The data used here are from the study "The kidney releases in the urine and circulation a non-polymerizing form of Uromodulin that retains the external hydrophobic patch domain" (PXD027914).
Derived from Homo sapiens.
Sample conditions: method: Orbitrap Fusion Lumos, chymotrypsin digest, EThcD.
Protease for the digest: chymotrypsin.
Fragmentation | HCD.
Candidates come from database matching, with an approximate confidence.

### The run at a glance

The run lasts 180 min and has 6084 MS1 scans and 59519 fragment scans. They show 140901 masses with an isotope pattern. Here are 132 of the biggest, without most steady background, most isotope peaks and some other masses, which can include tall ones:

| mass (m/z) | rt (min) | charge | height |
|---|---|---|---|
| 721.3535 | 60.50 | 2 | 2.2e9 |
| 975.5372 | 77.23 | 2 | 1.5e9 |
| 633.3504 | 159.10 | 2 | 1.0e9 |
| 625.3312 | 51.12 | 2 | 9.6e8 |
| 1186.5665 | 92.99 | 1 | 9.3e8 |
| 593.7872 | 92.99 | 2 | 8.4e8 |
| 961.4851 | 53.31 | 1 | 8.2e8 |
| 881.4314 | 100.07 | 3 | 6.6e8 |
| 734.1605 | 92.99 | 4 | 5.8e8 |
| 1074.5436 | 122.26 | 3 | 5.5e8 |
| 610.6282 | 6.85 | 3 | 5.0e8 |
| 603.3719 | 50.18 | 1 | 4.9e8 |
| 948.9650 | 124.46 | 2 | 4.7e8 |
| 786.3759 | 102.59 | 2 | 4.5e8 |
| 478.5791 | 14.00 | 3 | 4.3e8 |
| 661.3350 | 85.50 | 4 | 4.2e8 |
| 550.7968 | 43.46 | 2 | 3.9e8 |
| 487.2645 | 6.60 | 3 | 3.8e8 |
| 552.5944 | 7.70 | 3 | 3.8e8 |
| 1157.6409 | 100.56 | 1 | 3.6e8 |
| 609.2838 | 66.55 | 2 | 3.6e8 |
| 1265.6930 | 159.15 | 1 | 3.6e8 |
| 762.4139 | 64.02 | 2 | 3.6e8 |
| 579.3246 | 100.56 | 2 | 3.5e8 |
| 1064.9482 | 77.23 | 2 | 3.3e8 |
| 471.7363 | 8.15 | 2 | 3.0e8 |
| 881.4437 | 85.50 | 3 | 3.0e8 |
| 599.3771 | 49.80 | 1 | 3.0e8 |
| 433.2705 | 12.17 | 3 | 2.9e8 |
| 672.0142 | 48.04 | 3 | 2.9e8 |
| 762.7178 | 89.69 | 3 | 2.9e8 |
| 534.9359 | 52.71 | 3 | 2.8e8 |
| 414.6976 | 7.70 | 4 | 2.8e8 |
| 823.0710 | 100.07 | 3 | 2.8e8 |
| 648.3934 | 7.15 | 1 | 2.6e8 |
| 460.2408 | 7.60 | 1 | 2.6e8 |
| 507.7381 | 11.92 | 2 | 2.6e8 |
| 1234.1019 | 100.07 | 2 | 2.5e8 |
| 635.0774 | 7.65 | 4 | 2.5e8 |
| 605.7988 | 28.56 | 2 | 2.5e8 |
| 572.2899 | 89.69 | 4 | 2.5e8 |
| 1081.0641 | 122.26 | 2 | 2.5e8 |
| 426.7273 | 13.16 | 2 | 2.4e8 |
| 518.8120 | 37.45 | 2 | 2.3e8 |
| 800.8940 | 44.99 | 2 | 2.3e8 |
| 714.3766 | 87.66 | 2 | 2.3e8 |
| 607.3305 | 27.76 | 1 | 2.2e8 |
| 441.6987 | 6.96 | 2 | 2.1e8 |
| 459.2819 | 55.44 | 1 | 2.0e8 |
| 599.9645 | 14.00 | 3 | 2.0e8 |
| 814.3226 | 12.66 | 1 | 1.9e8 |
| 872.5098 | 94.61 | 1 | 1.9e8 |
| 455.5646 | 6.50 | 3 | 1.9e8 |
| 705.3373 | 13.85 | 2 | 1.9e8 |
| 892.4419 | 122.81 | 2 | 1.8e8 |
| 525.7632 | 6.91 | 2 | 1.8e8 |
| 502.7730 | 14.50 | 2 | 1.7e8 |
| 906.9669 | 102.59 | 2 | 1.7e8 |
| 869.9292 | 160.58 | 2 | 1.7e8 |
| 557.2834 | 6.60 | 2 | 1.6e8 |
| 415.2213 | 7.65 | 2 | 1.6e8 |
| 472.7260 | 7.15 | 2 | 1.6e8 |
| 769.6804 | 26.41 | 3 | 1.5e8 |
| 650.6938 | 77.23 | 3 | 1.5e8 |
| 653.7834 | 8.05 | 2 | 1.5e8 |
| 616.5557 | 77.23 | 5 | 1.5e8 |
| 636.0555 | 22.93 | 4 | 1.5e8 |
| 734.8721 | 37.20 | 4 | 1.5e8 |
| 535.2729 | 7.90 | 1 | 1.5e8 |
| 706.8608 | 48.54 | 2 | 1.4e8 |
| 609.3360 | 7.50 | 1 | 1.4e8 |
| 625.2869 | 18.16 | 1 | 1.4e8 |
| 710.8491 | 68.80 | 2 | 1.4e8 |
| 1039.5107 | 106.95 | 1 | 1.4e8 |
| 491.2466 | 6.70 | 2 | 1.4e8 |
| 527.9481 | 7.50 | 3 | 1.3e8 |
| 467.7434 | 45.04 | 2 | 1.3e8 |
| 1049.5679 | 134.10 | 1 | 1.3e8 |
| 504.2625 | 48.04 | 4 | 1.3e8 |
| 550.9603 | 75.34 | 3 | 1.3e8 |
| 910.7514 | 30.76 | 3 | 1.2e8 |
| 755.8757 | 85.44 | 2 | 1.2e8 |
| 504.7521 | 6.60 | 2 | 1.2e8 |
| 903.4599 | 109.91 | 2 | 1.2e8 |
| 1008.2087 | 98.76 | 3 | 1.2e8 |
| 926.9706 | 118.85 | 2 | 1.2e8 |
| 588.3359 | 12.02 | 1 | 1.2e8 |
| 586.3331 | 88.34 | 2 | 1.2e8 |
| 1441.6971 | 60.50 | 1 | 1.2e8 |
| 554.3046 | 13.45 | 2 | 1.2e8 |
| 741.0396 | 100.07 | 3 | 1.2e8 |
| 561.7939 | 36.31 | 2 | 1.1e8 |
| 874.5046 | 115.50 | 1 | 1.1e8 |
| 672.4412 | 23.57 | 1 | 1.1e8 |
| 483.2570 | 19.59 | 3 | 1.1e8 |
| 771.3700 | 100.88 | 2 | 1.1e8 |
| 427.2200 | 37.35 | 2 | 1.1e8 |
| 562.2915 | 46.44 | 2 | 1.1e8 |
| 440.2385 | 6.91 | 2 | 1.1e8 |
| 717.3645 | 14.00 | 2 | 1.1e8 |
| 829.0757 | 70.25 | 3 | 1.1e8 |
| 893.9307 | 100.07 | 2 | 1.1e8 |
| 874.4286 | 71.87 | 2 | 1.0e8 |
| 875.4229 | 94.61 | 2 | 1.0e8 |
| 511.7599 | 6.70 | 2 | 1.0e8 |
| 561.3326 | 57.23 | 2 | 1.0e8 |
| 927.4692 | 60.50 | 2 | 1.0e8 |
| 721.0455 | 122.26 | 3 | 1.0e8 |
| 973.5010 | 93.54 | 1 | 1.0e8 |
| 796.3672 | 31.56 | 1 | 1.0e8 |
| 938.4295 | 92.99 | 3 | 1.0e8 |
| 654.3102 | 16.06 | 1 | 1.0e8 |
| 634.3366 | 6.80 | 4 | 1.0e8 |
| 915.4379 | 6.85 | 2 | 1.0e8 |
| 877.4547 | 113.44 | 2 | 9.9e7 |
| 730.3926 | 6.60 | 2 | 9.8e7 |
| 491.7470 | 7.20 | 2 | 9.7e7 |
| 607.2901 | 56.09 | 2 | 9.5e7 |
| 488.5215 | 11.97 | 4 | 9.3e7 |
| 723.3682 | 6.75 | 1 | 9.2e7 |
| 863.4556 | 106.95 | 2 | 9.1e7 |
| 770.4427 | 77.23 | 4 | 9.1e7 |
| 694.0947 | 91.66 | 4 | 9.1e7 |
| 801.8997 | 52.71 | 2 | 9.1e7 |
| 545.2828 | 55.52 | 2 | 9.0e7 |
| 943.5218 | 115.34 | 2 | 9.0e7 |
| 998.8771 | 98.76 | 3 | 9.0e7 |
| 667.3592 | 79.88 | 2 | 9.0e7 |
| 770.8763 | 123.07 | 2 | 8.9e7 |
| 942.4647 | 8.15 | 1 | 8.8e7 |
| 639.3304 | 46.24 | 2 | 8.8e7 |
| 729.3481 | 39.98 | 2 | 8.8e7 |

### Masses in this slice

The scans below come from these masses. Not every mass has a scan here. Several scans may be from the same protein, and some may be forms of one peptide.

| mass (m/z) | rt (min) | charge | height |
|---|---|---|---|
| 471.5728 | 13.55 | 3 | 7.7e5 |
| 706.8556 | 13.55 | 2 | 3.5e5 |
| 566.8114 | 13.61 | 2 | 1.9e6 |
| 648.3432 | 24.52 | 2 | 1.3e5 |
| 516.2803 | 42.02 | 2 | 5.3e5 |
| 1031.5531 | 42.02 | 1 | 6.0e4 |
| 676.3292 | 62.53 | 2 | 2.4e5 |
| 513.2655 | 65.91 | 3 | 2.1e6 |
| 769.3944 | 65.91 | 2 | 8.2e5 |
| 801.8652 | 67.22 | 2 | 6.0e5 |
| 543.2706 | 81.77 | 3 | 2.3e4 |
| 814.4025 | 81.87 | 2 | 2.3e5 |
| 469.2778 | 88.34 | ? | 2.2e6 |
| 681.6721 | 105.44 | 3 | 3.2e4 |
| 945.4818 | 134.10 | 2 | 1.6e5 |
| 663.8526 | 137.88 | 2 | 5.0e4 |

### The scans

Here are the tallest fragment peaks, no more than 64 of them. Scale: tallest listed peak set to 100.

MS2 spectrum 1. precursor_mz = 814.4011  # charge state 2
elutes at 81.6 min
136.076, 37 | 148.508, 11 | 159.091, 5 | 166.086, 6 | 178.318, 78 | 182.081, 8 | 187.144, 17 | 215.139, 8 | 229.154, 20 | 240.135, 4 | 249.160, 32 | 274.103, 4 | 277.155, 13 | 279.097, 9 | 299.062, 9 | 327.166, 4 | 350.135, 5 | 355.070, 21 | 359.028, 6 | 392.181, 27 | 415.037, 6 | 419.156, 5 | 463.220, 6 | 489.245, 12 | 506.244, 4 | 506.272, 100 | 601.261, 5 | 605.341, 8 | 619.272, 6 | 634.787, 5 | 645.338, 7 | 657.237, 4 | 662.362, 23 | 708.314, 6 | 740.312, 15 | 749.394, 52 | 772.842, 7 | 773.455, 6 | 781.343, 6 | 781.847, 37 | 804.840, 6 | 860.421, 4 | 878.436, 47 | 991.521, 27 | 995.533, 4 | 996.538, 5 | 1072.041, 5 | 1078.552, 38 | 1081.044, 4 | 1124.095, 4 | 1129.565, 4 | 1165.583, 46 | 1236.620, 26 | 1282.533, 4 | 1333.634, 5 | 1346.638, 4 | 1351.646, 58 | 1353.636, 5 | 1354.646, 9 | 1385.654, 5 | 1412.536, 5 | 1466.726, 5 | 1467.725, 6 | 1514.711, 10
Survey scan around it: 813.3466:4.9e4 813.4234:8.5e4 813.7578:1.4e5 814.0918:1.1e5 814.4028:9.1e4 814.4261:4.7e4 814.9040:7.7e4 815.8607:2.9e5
ID: IYDASSLESGVPSRF
Assignment confidence: 99%
Protein: Immunoglobulin kappa variable 1D-13 (IGKV1D-13, A0A0B4J2D9)
Fragment annotation: 166.086 is y(1), 506.272 is y(4), 605.341 is y(5), 662.362 is y(6), 749.394 is y(7), 878.436 is y(8), 991.521 is y(9), 1078.552 is y(10), 1165.583 is y(11), 1236.620 is y(12), 1351.646 is y(13), 1514.711 is y(14), 277.155 is b(2), 392.181 is b(3), 463.220 is b(4), 489.245 is y(4)-NH3, 645.338 is y(6)-NH3, 860.421 is y(8)-H2O, 1333.634 is y(13)-H2O, 619.272 is b(6)-H2O, 249.160 is a(2), 274.103 is internal-DAS, 279.097 is internal-YD, 350.135 is internal-YDA, 136.076 is imm. Y

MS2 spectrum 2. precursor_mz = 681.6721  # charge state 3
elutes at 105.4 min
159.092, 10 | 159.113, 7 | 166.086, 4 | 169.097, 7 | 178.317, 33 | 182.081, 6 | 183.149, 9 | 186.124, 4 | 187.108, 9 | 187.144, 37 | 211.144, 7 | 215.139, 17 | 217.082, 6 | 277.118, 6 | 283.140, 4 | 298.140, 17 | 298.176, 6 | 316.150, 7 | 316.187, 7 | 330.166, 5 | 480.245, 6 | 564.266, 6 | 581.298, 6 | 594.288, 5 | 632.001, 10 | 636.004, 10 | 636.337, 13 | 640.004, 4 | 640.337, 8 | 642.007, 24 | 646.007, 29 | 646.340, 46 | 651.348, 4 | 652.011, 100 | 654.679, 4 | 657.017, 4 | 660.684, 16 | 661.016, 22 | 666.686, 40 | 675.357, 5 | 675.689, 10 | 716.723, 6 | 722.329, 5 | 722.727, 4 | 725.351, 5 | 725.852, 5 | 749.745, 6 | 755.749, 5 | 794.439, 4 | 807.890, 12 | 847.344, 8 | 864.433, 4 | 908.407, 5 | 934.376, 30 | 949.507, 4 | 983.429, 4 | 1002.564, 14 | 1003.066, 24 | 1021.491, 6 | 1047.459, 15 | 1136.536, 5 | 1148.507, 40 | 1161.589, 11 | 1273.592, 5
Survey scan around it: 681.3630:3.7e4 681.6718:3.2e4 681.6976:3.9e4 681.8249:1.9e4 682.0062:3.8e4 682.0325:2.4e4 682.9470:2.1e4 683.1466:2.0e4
ID: VSELPIMHQDWLNGKEF
Assignment confidence: 90%
Fragment annotation: 166.086 is y(1), 480.245 is y(4), 594.288 is y(5), 1136.536 is y(9), 1273.592 is y(10), 807.890 is y(13) 2+, 864.433 is y(14) 2+, 187.108 is b(2), 316.150 is b(3), 277.118 is y(2)-H2O, 169.097 is b(2)-H2O, 298.140 is b(3)-H2O, 159.113 is a(2), 159.092 is imm. W

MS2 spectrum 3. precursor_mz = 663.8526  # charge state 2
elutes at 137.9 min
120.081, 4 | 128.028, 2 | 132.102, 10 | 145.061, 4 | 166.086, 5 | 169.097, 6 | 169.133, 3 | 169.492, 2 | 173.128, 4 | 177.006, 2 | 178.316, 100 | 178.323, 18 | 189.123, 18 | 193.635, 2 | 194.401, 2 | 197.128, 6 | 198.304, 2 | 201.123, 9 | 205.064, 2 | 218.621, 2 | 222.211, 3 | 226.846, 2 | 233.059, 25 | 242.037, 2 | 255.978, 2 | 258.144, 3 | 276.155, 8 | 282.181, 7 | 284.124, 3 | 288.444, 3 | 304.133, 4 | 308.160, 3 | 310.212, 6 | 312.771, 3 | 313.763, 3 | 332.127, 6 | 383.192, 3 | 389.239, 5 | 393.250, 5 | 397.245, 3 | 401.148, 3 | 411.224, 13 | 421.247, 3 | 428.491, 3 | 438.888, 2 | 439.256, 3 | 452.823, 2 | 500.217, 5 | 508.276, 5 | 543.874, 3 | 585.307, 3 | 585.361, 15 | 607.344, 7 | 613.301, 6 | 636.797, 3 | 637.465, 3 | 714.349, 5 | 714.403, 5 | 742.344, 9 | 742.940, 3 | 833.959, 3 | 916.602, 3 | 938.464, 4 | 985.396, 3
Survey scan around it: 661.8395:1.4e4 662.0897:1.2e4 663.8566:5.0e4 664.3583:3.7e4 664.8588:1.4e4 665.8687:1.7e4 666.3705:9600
ID: LEC(cam)LPQ(deam)VPISGL
Assignment confidence: 85%
Other contenders: LEC(cam)PLQ(deam)VPISGL [5%]
The peaks leave doubt about the order of one residue pair.
Protein: Protein NLRC5 (NLRC5, Q86WI3)
Fragment annotation (first sequence): 132.102 is y(1), 189.123 is y(2), 276.155 is y(3), 389.239 is y(4), 585.361 is y(6), 714.403 is y(7), 613.301 is b(5), 742.344 is b(6), 938.464 is b(8), 258.144 is y(3)-H2O, 585.307 is a(5), 714.349 is a(6)

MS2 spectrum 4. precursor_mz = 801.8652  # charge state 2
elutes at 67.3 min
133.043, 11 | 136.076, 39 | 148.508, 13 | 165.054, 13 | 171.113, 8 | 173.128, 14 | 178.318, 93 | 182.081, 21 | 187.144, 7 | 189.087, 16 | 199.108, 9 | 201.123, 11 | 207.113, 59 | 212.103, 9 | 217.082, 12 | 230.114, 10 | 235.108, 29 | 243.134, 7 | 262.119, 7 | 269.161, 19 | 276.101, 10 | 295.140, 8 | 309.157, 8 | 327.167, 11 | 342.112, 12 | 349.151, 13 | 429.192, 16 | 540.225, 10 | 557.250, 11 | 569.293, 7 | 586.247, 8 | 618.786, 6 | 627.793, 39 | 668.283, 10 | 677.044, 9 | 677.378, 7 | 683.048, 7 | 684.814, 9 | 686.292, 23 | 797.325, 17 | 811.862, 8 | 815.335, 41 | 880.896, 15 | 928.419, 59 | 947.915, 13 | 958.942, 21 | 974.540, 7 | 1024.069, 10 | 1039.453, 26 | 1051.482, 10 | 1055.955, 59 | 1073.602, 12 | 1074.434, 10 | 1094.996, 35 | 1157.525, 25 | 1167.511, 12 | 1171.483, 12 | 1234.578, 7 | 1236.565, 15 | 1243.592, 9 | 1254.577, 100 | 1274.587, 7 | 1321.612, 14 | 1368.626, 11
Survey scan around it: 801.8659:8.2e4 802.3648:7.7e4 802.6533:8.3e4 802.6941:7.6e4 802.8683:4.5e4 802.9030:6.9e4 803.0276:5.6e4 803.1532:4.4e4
ID: SFNPTQLEEQC(cam)HI
Assignment confidence: 99%
Protein: Beta-lactoglobulin (LGB, P02754, Bos taurus), a common contaminant
Fragment annotation: 269.161 is y(2), 429.192 is y(3), 557.250 is y(4), 686.292 is y(5), 815.335 is y(6), 928.419 is y(7), 1157.525 is y(9), 1254.577 is y(10), 627.793 is y(10) 2+, 1368.626 is y(11), 684.814 is y(11) 2+, 235.108 is b(2), 349.151 is b(3), 540.225 is y(4)-NH3, 668.283 is y(5)-H2O, 797.325 is y(6)-H2O, 1039.453 is y(8)-NH3, 1236.565 is y(10)-H2O, 618.786 is y(10)-H2O 2+, 207.113 is a(2), 171.113 is internal-PT-CO, 199.108 is internal-PT, 212.103 is internal-NP, 230.114 is internal-TQ, 243.134 is internal-LE, 262.119 is internal-FN, 309.157 is internal-PTQ-H2O, 327.167 is internal-PTQ, 569.293 is internal-PTQLE, 133.043 is imm. C(cam)

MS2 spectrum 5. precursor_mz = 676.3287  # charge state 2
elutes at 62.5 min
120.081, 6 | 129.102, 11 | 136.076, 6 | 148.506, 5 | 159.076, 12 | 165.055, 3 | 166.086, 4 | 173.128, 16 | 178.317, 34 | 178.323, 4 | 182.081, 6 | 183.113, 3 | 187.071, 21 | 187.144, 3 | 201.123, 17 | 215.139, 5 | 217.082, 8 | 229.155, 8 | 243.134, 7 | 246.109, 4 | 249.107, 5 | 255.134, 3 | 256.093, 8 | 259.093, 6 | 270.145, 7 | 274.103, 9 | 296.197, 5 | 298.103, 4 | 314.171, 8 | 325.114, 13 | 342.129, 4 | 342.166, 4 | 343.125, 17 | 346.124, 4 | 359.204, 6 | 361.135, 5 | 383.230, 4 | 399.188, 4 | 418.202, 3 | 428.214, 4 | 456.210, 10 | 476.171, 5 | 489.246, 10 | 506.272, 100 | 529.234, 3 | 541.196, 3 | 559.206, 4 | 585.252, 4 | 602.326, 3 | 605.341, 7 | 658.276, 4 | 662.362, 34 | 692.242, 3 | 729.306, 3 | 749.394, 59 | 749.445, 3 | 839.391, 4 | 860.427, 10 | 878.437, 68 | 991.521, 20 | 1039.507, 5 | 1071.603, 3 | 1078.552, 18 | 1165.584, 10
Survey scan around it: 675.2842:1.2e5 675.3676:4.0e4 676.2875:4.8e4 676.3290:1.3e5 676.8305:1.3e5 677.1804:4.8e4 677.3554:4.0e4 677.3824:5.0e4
Relative to scan 1, this peptide measures about 276.14 Da lighter. Shared peaks include that scan's y(4), y(5), y(6), y(7), y(8), y(9), y(10) and y(11). Shifted by that mass: scan 1's b(4) to 187.071 (b(2) here).
ID: DASSLESGVPSRF
Assignment confidence: 99%
Protein: Immunoglobulin kappa variable 1D-13 (IGKV1D-13, A0A0B4J2D9)
Fragment annotation: 166.086 is y(1), 506.272 is y(4), 605.341 is y(5), 662.362 is y(6), 749.394 is y(7), 878.437 is y(8), 991.521 is y(9), 1078.552 is y(10), 1165.584 is y(11), 187.071 is b(2), 274.103 is b(3), 361.135 is b(4), 489.246 is y(4)-NH3, 860.427 is y(8)-H2O, 256.093 is b(3)-H2O, 343.125 is b(4)-H2O, 456.210 is b(5)-H2O, 585.252 is b(6)-H2O, 729.306 is b(8)-H2O, 159.076 is a(2), 246.109 is a(3), 173.128 is internal-SL-CO, 183.113 is internal-SL-H2O, 201.123 is internal-SL, 215.139 is internal-LE-CO, 217.082 is internal-ES, 243.134 is internal-LE, 120.081 is imm. F

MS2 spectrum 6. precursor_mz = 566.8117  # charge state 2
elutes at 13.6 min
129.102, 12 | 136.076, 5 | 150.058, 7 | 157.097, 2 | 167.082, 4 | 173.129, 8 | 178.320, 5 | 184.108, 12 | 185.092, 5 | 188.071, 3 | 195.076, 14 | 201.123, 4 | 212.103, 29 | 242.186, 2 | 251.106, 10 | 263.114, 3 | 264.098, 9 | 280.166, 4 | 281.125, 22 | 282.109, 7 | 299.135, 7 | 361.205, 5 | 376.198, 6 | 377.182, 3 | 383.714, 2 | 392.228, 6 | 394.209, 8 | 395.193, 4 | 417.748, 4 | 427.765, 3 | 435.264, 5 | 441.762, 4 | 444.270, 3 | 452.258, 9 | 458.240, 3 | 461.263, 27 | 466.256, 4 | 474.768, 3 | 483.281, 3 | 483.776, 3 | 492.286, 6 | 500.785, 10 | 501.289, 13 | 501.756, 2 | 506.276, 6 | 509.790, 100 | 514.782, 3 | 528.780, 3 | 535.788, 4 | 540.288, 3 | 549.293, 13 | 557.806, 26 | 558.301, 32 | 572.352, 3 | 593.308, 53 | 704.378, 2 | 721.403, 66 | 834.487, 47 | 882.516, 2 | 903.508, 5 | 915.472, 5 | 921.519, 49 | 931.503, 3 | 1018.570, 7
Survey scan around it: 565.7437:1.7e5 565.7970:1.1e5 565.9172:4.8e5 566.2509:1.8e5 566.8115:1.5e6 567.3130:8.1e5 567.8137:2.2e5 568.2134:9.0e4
ID: NPSLKSRVTM
Assignment confidence: 99%
Protein: Immunoglobulin heavy variable 4-28 (IGHV4-28, A0A0C4DH34)
Fragment annotation: 150.058 is y(1), 251.106 is y(2), 506.276 is y(4), 593.308 is y(5), 721.403 is y(6), 361.205 is y(6) 2+, 834.487 is y(7), 417.748 is y(7) 2+, 921.519 is y(8), 461.263 is y(8) 2+, 1018.570 is y(9), 509.790 is y(9) 2+, 212.103 is b(2), 299.135 is b(3), 392.228 is b(7) 2+, 882.516 is b(8), 441.762 is b(8) 2+, 492.286 is b(9) 2+, 704.378 is y(6)-NH3, 903.508 is y(8)-H2O, 452.258 is y(8)-H2O 2+, 500.785 is y(9)-H2O 2+, 195.076 is b(2)-NH3, 281.125 is b(3)-H2O, 282.109 is b(3)-NH3, 394.209 is b(4)-H2O, 395.193 is b(4)-NH3, 383.714 is b(7)-NH3 2+, 483.281 is b(9)-H2O 2+, 483.776 is b(9)-NH3 2+, 184.108 is a(2), 557.806 is p-H2O 2+, 558.301 is p-NH3 2+, 157.097 is internal-PS-CO, 167.082 is internal-PS-H2O, 173.129 is internal-SL-CO, 185.092 is internal-PS, 201.123 is internal-SL, 242.186 is internal-LK, 501.289 is y(9)-H2O 2+ isotope

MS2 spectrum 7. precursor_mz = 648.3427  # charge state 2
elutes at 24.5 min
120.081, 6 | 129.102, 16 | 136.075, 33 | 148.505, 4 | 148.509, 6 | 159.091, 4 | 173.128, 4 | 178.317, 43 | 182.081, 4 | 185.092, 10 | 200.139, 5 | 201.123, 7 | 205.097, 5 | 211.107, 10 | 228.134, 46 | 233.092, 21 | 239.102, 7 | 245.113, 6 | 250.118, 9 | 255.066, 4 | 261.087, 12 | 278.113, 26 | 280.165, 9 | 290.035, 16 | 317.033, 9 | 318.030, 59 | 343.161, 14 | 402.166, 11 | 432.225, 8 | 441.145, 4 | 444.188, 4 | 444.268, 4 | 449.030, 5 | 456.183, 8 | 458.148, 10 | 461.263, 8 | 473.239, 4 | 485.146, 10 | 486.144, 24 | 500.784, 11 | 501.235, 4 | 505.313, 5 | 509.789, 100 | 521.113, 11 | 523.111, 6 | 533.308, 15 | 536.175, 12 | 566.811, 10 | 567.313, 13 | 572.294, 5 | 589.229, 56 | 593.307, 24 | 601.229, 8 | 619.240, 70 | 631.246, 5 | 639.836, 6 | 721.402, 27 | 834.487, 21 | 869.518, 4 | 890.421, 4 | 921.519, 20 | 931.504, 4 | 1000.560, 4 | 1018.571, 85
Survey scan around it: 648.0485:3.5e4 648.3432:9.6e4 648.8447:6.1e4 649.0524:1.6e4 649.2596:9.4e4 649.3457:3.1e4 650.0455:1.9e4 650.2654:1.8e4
Against scan 6, the neutral mass is about 163.06 Da heavier. Recurring here: that scan's y(5), y(6), y(7), y(8), y(8) 2+, y(9) and y(9) 2+.
ID: YNPSLKSRVTM
Assignment confidence: 99%
Protein: Immunoglobulin heavy variable 4-28 (IGHV4-28, A0A0C4DH34)
Fragment annotation: 593.307 is y(5), 721.402 is y(6), 834.487 is y(7), 921.519 is y(8), 461.263 is y(8) 2+, 1018.571 is y(9), 509.789 is y(9) 2+, 566.811 is y(10) 2+, 278.113 is b(2), 1000.560 is y(9)-H2O, 500.784 is y(9)-H2O 2+, 261.087 is b(2)-NH3, 444.188 is b(4)-H2O, 250.118 is a(2), 639.836 is p-NH3 2+, 173.128 is internal-SL-CO, 185.092 is internal-PS, 201.123 is internal-SL, 136.075 is imm. Y, 567.313 is y(10) 2+ isotope

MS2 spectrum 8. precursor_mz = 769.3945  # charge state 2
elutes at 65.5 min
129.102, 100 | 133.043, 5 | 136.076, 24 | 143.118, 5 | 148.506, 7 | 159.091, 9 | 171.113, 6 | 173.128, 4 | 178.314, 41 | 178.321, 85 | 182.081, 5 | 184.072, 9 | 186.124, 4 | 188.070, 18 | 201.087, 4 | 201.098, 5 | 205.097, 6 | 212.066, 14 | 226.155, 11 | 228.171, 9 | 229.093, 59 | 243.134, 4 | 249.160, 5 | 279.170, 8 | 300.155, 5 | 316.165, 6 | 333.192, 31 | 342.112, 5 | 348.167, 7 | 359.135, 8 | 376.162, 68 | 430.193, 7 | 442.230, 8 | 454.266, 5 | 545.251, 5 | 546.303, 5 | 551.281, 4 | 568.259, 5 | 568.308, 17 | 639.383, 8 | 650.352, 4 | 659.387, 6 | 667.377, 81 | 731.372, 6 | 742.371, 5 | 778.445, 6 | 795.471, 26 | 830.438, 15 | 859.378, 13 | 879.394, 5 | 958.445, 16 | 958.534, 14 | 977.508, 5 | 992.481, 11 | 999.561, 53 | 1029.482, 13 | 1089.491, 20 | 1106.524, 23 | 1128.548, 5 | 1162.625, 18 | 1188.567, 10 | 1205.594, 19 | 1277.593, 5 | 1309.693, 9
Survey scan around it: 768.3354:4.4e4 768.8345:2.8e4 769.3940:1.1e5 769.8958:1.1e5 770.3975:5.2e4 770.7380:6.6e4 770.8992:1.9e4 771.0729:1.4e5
ID: NNFYPKDINVKW
Assignment confidence: 99%
Fragment annotation: 205.097 is y(1), 333.192 is y(2), 546.303 is y(4), 659.387 is y(5), 999.561 is y(8), 1162.625 is y(9), 1309.693 is y(10), 229.093 is b(2), 376.162 is b(3), 879.394 is b(7), 992.481 is b(8), 1106.524 is b(9), 1205.594 is b(10), 316.165 is y(2)-NH3, 212.066 is b(2)-NH3, 359.135 is b(3)-NH3, 1089.491 is b(9)-NH3, 545.251 is b(9)-NH3 2+, 1188.567 is b(10)-NH3, 201.098 is a(2), 348.167 is a(3), 226.155 is internal-PK, 228.171 is internal-VK, 442.230 is internal-DINV, 454.266 is internal-PKDI, 568.308 is internal-PKDIN, 667.377 is internal-PKDINV, 136.076 is imm. Y, 159.091 is imm. W

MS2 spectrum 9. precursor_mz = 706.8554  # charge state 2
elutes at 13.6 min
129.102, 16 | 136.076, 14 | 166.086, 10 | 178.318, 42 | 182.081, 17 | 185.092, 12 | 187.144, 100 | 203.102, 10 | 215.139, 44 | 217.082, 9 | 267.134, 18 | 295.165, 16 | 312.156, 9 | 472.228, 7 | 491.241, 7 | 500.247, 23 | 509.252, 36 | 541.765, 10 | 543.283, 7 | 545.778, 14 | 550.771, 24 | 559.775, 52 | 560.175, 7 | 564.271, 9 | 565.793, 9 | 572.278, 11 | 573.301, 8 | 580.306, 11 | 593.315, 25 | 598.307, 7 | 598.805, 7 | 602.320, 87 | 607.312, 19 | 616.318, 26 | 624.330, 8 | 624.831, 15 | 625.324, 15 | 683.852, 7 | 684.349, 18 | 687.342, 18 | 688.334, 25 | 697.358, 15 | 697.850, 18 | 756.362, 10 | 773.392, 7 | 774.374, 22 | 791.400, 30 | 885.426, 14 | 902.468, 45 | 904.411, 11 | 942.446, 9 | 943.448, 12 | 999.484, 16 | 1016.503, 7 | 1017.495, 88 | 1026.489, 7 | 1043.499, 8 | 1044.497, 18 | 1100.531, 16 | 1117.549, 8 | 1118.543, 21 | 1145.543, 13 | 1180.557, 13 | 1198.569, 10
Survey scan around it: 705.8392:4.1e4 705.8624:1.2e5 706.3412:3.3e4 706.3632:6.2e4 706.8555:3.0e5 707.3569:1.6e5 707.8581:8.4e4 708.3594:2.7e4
ID: TISRDDSKNTLY
Assignment confidence: 99%
Protein: Immunoglobulin heavy variable 3-15 (IGHV3-15, A0A0B4J1V0)
Fragment annotation: 182.081 is y(1), 295.165 is y(2), 1198.569 is y(10), 215.139 is b(2), 573.301 is b(5), 1017.495 is b(9), 509.252 is b(9) 2+, 1118.543 is b(10), 559.775 is b(10) 2+, 616.318 is b(11) 2+, 1180.557 is y(10)-H2O, 999.484 is b(9)-H2O, 500.247 is b(9)-H2O 2+, 1100.531 is b(10)-H2O, 550.771 is b(10)-H2O 2+, 607.312 is b(11)-H2O 2+, 187.144 is a(2), 697.850 is p-H2O 2+, 136.076 is imm. Y

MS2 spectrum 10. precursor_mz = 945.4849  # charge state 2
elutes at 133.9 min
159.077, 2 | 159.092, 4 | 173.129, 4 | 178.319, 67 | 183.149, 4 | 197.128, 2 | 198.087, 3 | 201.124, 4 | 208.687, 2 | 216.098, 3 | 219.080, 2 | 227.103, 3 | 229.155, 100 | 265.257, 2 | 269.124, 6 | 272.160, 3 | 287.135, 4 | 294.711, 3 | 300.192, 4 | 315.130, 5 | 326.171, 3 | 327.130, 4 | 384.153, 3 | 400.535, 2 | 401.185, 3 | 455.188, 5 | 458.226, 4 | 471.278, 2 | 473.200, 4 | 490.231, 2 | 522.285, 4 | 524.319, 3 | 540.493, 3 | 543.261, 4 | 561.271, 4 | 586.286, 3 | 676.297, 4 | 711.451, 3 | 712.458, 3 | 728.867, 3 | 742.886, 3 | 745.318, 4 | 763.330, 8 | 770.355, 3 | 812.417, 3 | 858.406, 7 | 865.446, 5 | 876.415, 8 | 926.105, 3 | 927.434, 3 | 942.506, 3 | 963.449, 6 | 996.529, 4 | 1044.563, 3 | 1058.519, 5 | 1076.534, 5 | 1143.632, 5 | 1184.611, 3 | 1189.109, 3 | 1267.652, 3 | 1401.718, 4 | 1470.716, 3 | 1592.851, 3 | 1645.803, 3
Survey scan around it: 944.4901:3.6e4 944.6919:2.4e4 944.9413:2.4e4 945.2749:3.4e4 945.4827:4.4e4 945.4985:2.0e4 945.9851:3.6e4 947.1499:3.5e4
ID: SLAM(ox)AASDISLLDAQSAPL
Assignment confidence: 98%
Protein: Beta-lactoglobulin (LGB, P02754, Bos taurus), a common contaminant
Fragment annotation: 229.155 is y(2), 300.192 is y(3), 201.124 is b(2), 272.160 is b(3), 490.231 is b(5), 561.271 is b(6), 763.330 is b(8), 876.415 is b(9), 963.449 is b(10), 1076.534 is b(11), 996.529 is y(10)-H2O, 401.185 is b(4)-H2O, 543.261 is b(6)-H2O, 745.318 is b(8)-H2O, 812.417 is b(9)-CH4SO, 858.406 is b(9)-H2O, 1058.519 is b(11)-H2O, 173.129 is a(2), 159.077 is internal-AS, 198.087 is internal-QS-H2O, 216.098 is internal-QS, 219.080 is internal-AM(ox), 269.124 is internal-AQS-H2O, 287.135 is internal-AQS, 315.130 is internal-DAQ

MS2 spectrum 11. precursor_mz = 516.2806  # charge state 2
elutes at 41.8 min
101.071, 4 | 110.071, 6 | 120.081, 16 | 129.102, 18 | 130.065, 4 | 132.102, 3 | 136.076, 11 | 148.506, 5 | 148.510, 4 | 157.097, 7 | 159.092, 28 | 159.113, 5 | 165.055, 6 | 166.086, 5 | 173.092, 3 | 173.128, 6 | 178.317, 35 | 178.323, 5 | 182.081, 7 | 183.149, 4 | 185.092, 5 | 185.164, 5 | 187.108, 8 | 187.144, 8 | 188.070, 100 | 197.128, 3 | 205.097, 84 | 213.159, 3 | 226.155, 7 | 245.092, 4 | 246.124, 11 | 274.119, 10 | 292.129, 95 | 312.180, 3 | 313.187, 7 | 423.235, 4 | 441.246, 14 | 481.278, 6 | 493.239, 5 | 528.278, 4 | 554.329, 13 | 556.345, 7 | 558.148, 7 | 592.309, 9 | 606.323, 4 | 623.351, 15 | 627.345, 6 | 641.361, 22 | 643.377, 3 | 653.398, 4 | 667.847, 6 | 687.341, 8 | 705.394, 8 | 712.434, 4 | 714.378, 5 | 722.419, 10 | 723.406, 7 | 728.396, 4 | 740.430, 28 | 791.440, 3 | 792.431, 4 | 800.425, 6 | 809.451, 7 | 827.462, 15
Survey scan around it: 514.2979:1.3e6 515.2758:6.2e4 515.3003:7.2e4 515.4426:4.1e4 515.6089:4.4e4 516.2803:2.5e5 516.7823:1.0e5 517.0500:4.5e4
ID: SPKQISVSW
Assignment confidence: 99%
Fragment annotation: 205.097 is y(1), 292.129 is y(2), 185.092 is b(2), 313.187 is b(3), 441.246 is b(4), 554.329 is b(5), 641.361 is b(6), 740.430 is b(7), 827.462 is b(8), 274.119 is y(2)-H2O, 423.235 is b(4)-H2O, 623.351 is b(6)-H2O, 312.180 is b(6)-H2O 2+, 722.419 is b(7)-H2O, 723.406 is b(7)-NH3, 809.451 is b(8)-H2O, 157.097 is a(2), 712.434 is a(7), 159.113 is internal-SV-CO, 187.108 is internal-SV, 226.155 is internal-PK, 653.398 is internal-PKQISV, 101.071 is imm. Q, 159.092 is imm. W

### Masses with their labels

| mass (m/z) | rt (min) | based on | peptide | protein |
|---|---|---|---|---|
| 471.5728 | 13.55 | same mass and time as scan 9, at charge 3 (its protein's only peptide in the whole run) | TISRDDSKNTLY | IGHV3-15 (rests on one peptide) |
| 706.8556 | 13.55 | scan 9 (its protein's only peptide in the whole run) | TISRDDSKNTLY | IGHV3-15 (rests on one peptide) |
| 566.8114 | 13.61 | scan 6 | NPSLKSRVTM | IGHV4-28 |
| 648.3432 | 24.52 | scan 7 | YNPSLKSRVTM | IGHV4-28 |
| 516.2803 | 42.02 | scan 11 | SPKQISVSW | - |
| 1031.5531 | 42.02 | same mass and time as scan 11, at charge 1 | SPKQISVSW | - |
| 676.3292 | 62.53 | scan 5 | DASSLESGVPSRF | IGKV1D-13 |
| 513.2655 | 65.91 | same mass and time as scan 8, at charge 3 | NNFYPKDINVKW | - |
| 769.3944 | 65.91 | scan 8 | NNFYPKDINVKW | - |
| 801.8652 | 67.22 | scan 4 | SFNPTQLEEQC(cam)HI | LGB of Bos taurus, a contaminant |
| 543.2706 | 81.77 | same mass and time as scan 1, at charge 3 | IYDASSLESGVPSRF | IGKV1D-13 |
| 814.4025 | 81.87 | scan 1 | IYDASSLESGVPSRF | IGKV1D-13 |
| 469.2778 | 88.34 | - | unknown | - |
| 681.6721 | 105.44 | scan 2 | VSELPIMHQDWLNGKEF | - |
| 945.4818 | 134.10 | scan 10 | SLAM(ox)AASDISLLDAQSAPL | LGB of Bos taurus, a contaminant |
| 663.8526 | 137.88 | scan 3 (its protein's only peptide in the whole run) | LEC(cam)LPQ(deam)VPISGL | NLRC5 (rests on one peptide) |

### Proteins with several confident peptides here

- Scans 1 and 5: 2 peptides of Immunoglobulin kappa variable 1D-13 (IGKV1D-13, A0A0B4J2D9). These scans cover residues 70-84 of its 117 residues.
- Scans 4 and 10: 2 peptides of Beta-lactoglobulin (LGB, P02754, Bos taurus), a common contaminant. These scans cover residues 37-55 and 166-178 of its 178 residues.
- Scans 6 and 7: 2 peptides of Immunoglobulin heavy variable 4-28 (IGHV4-28, A0A0C4DH34). These scans cover residues 79-89 of its 117 residues.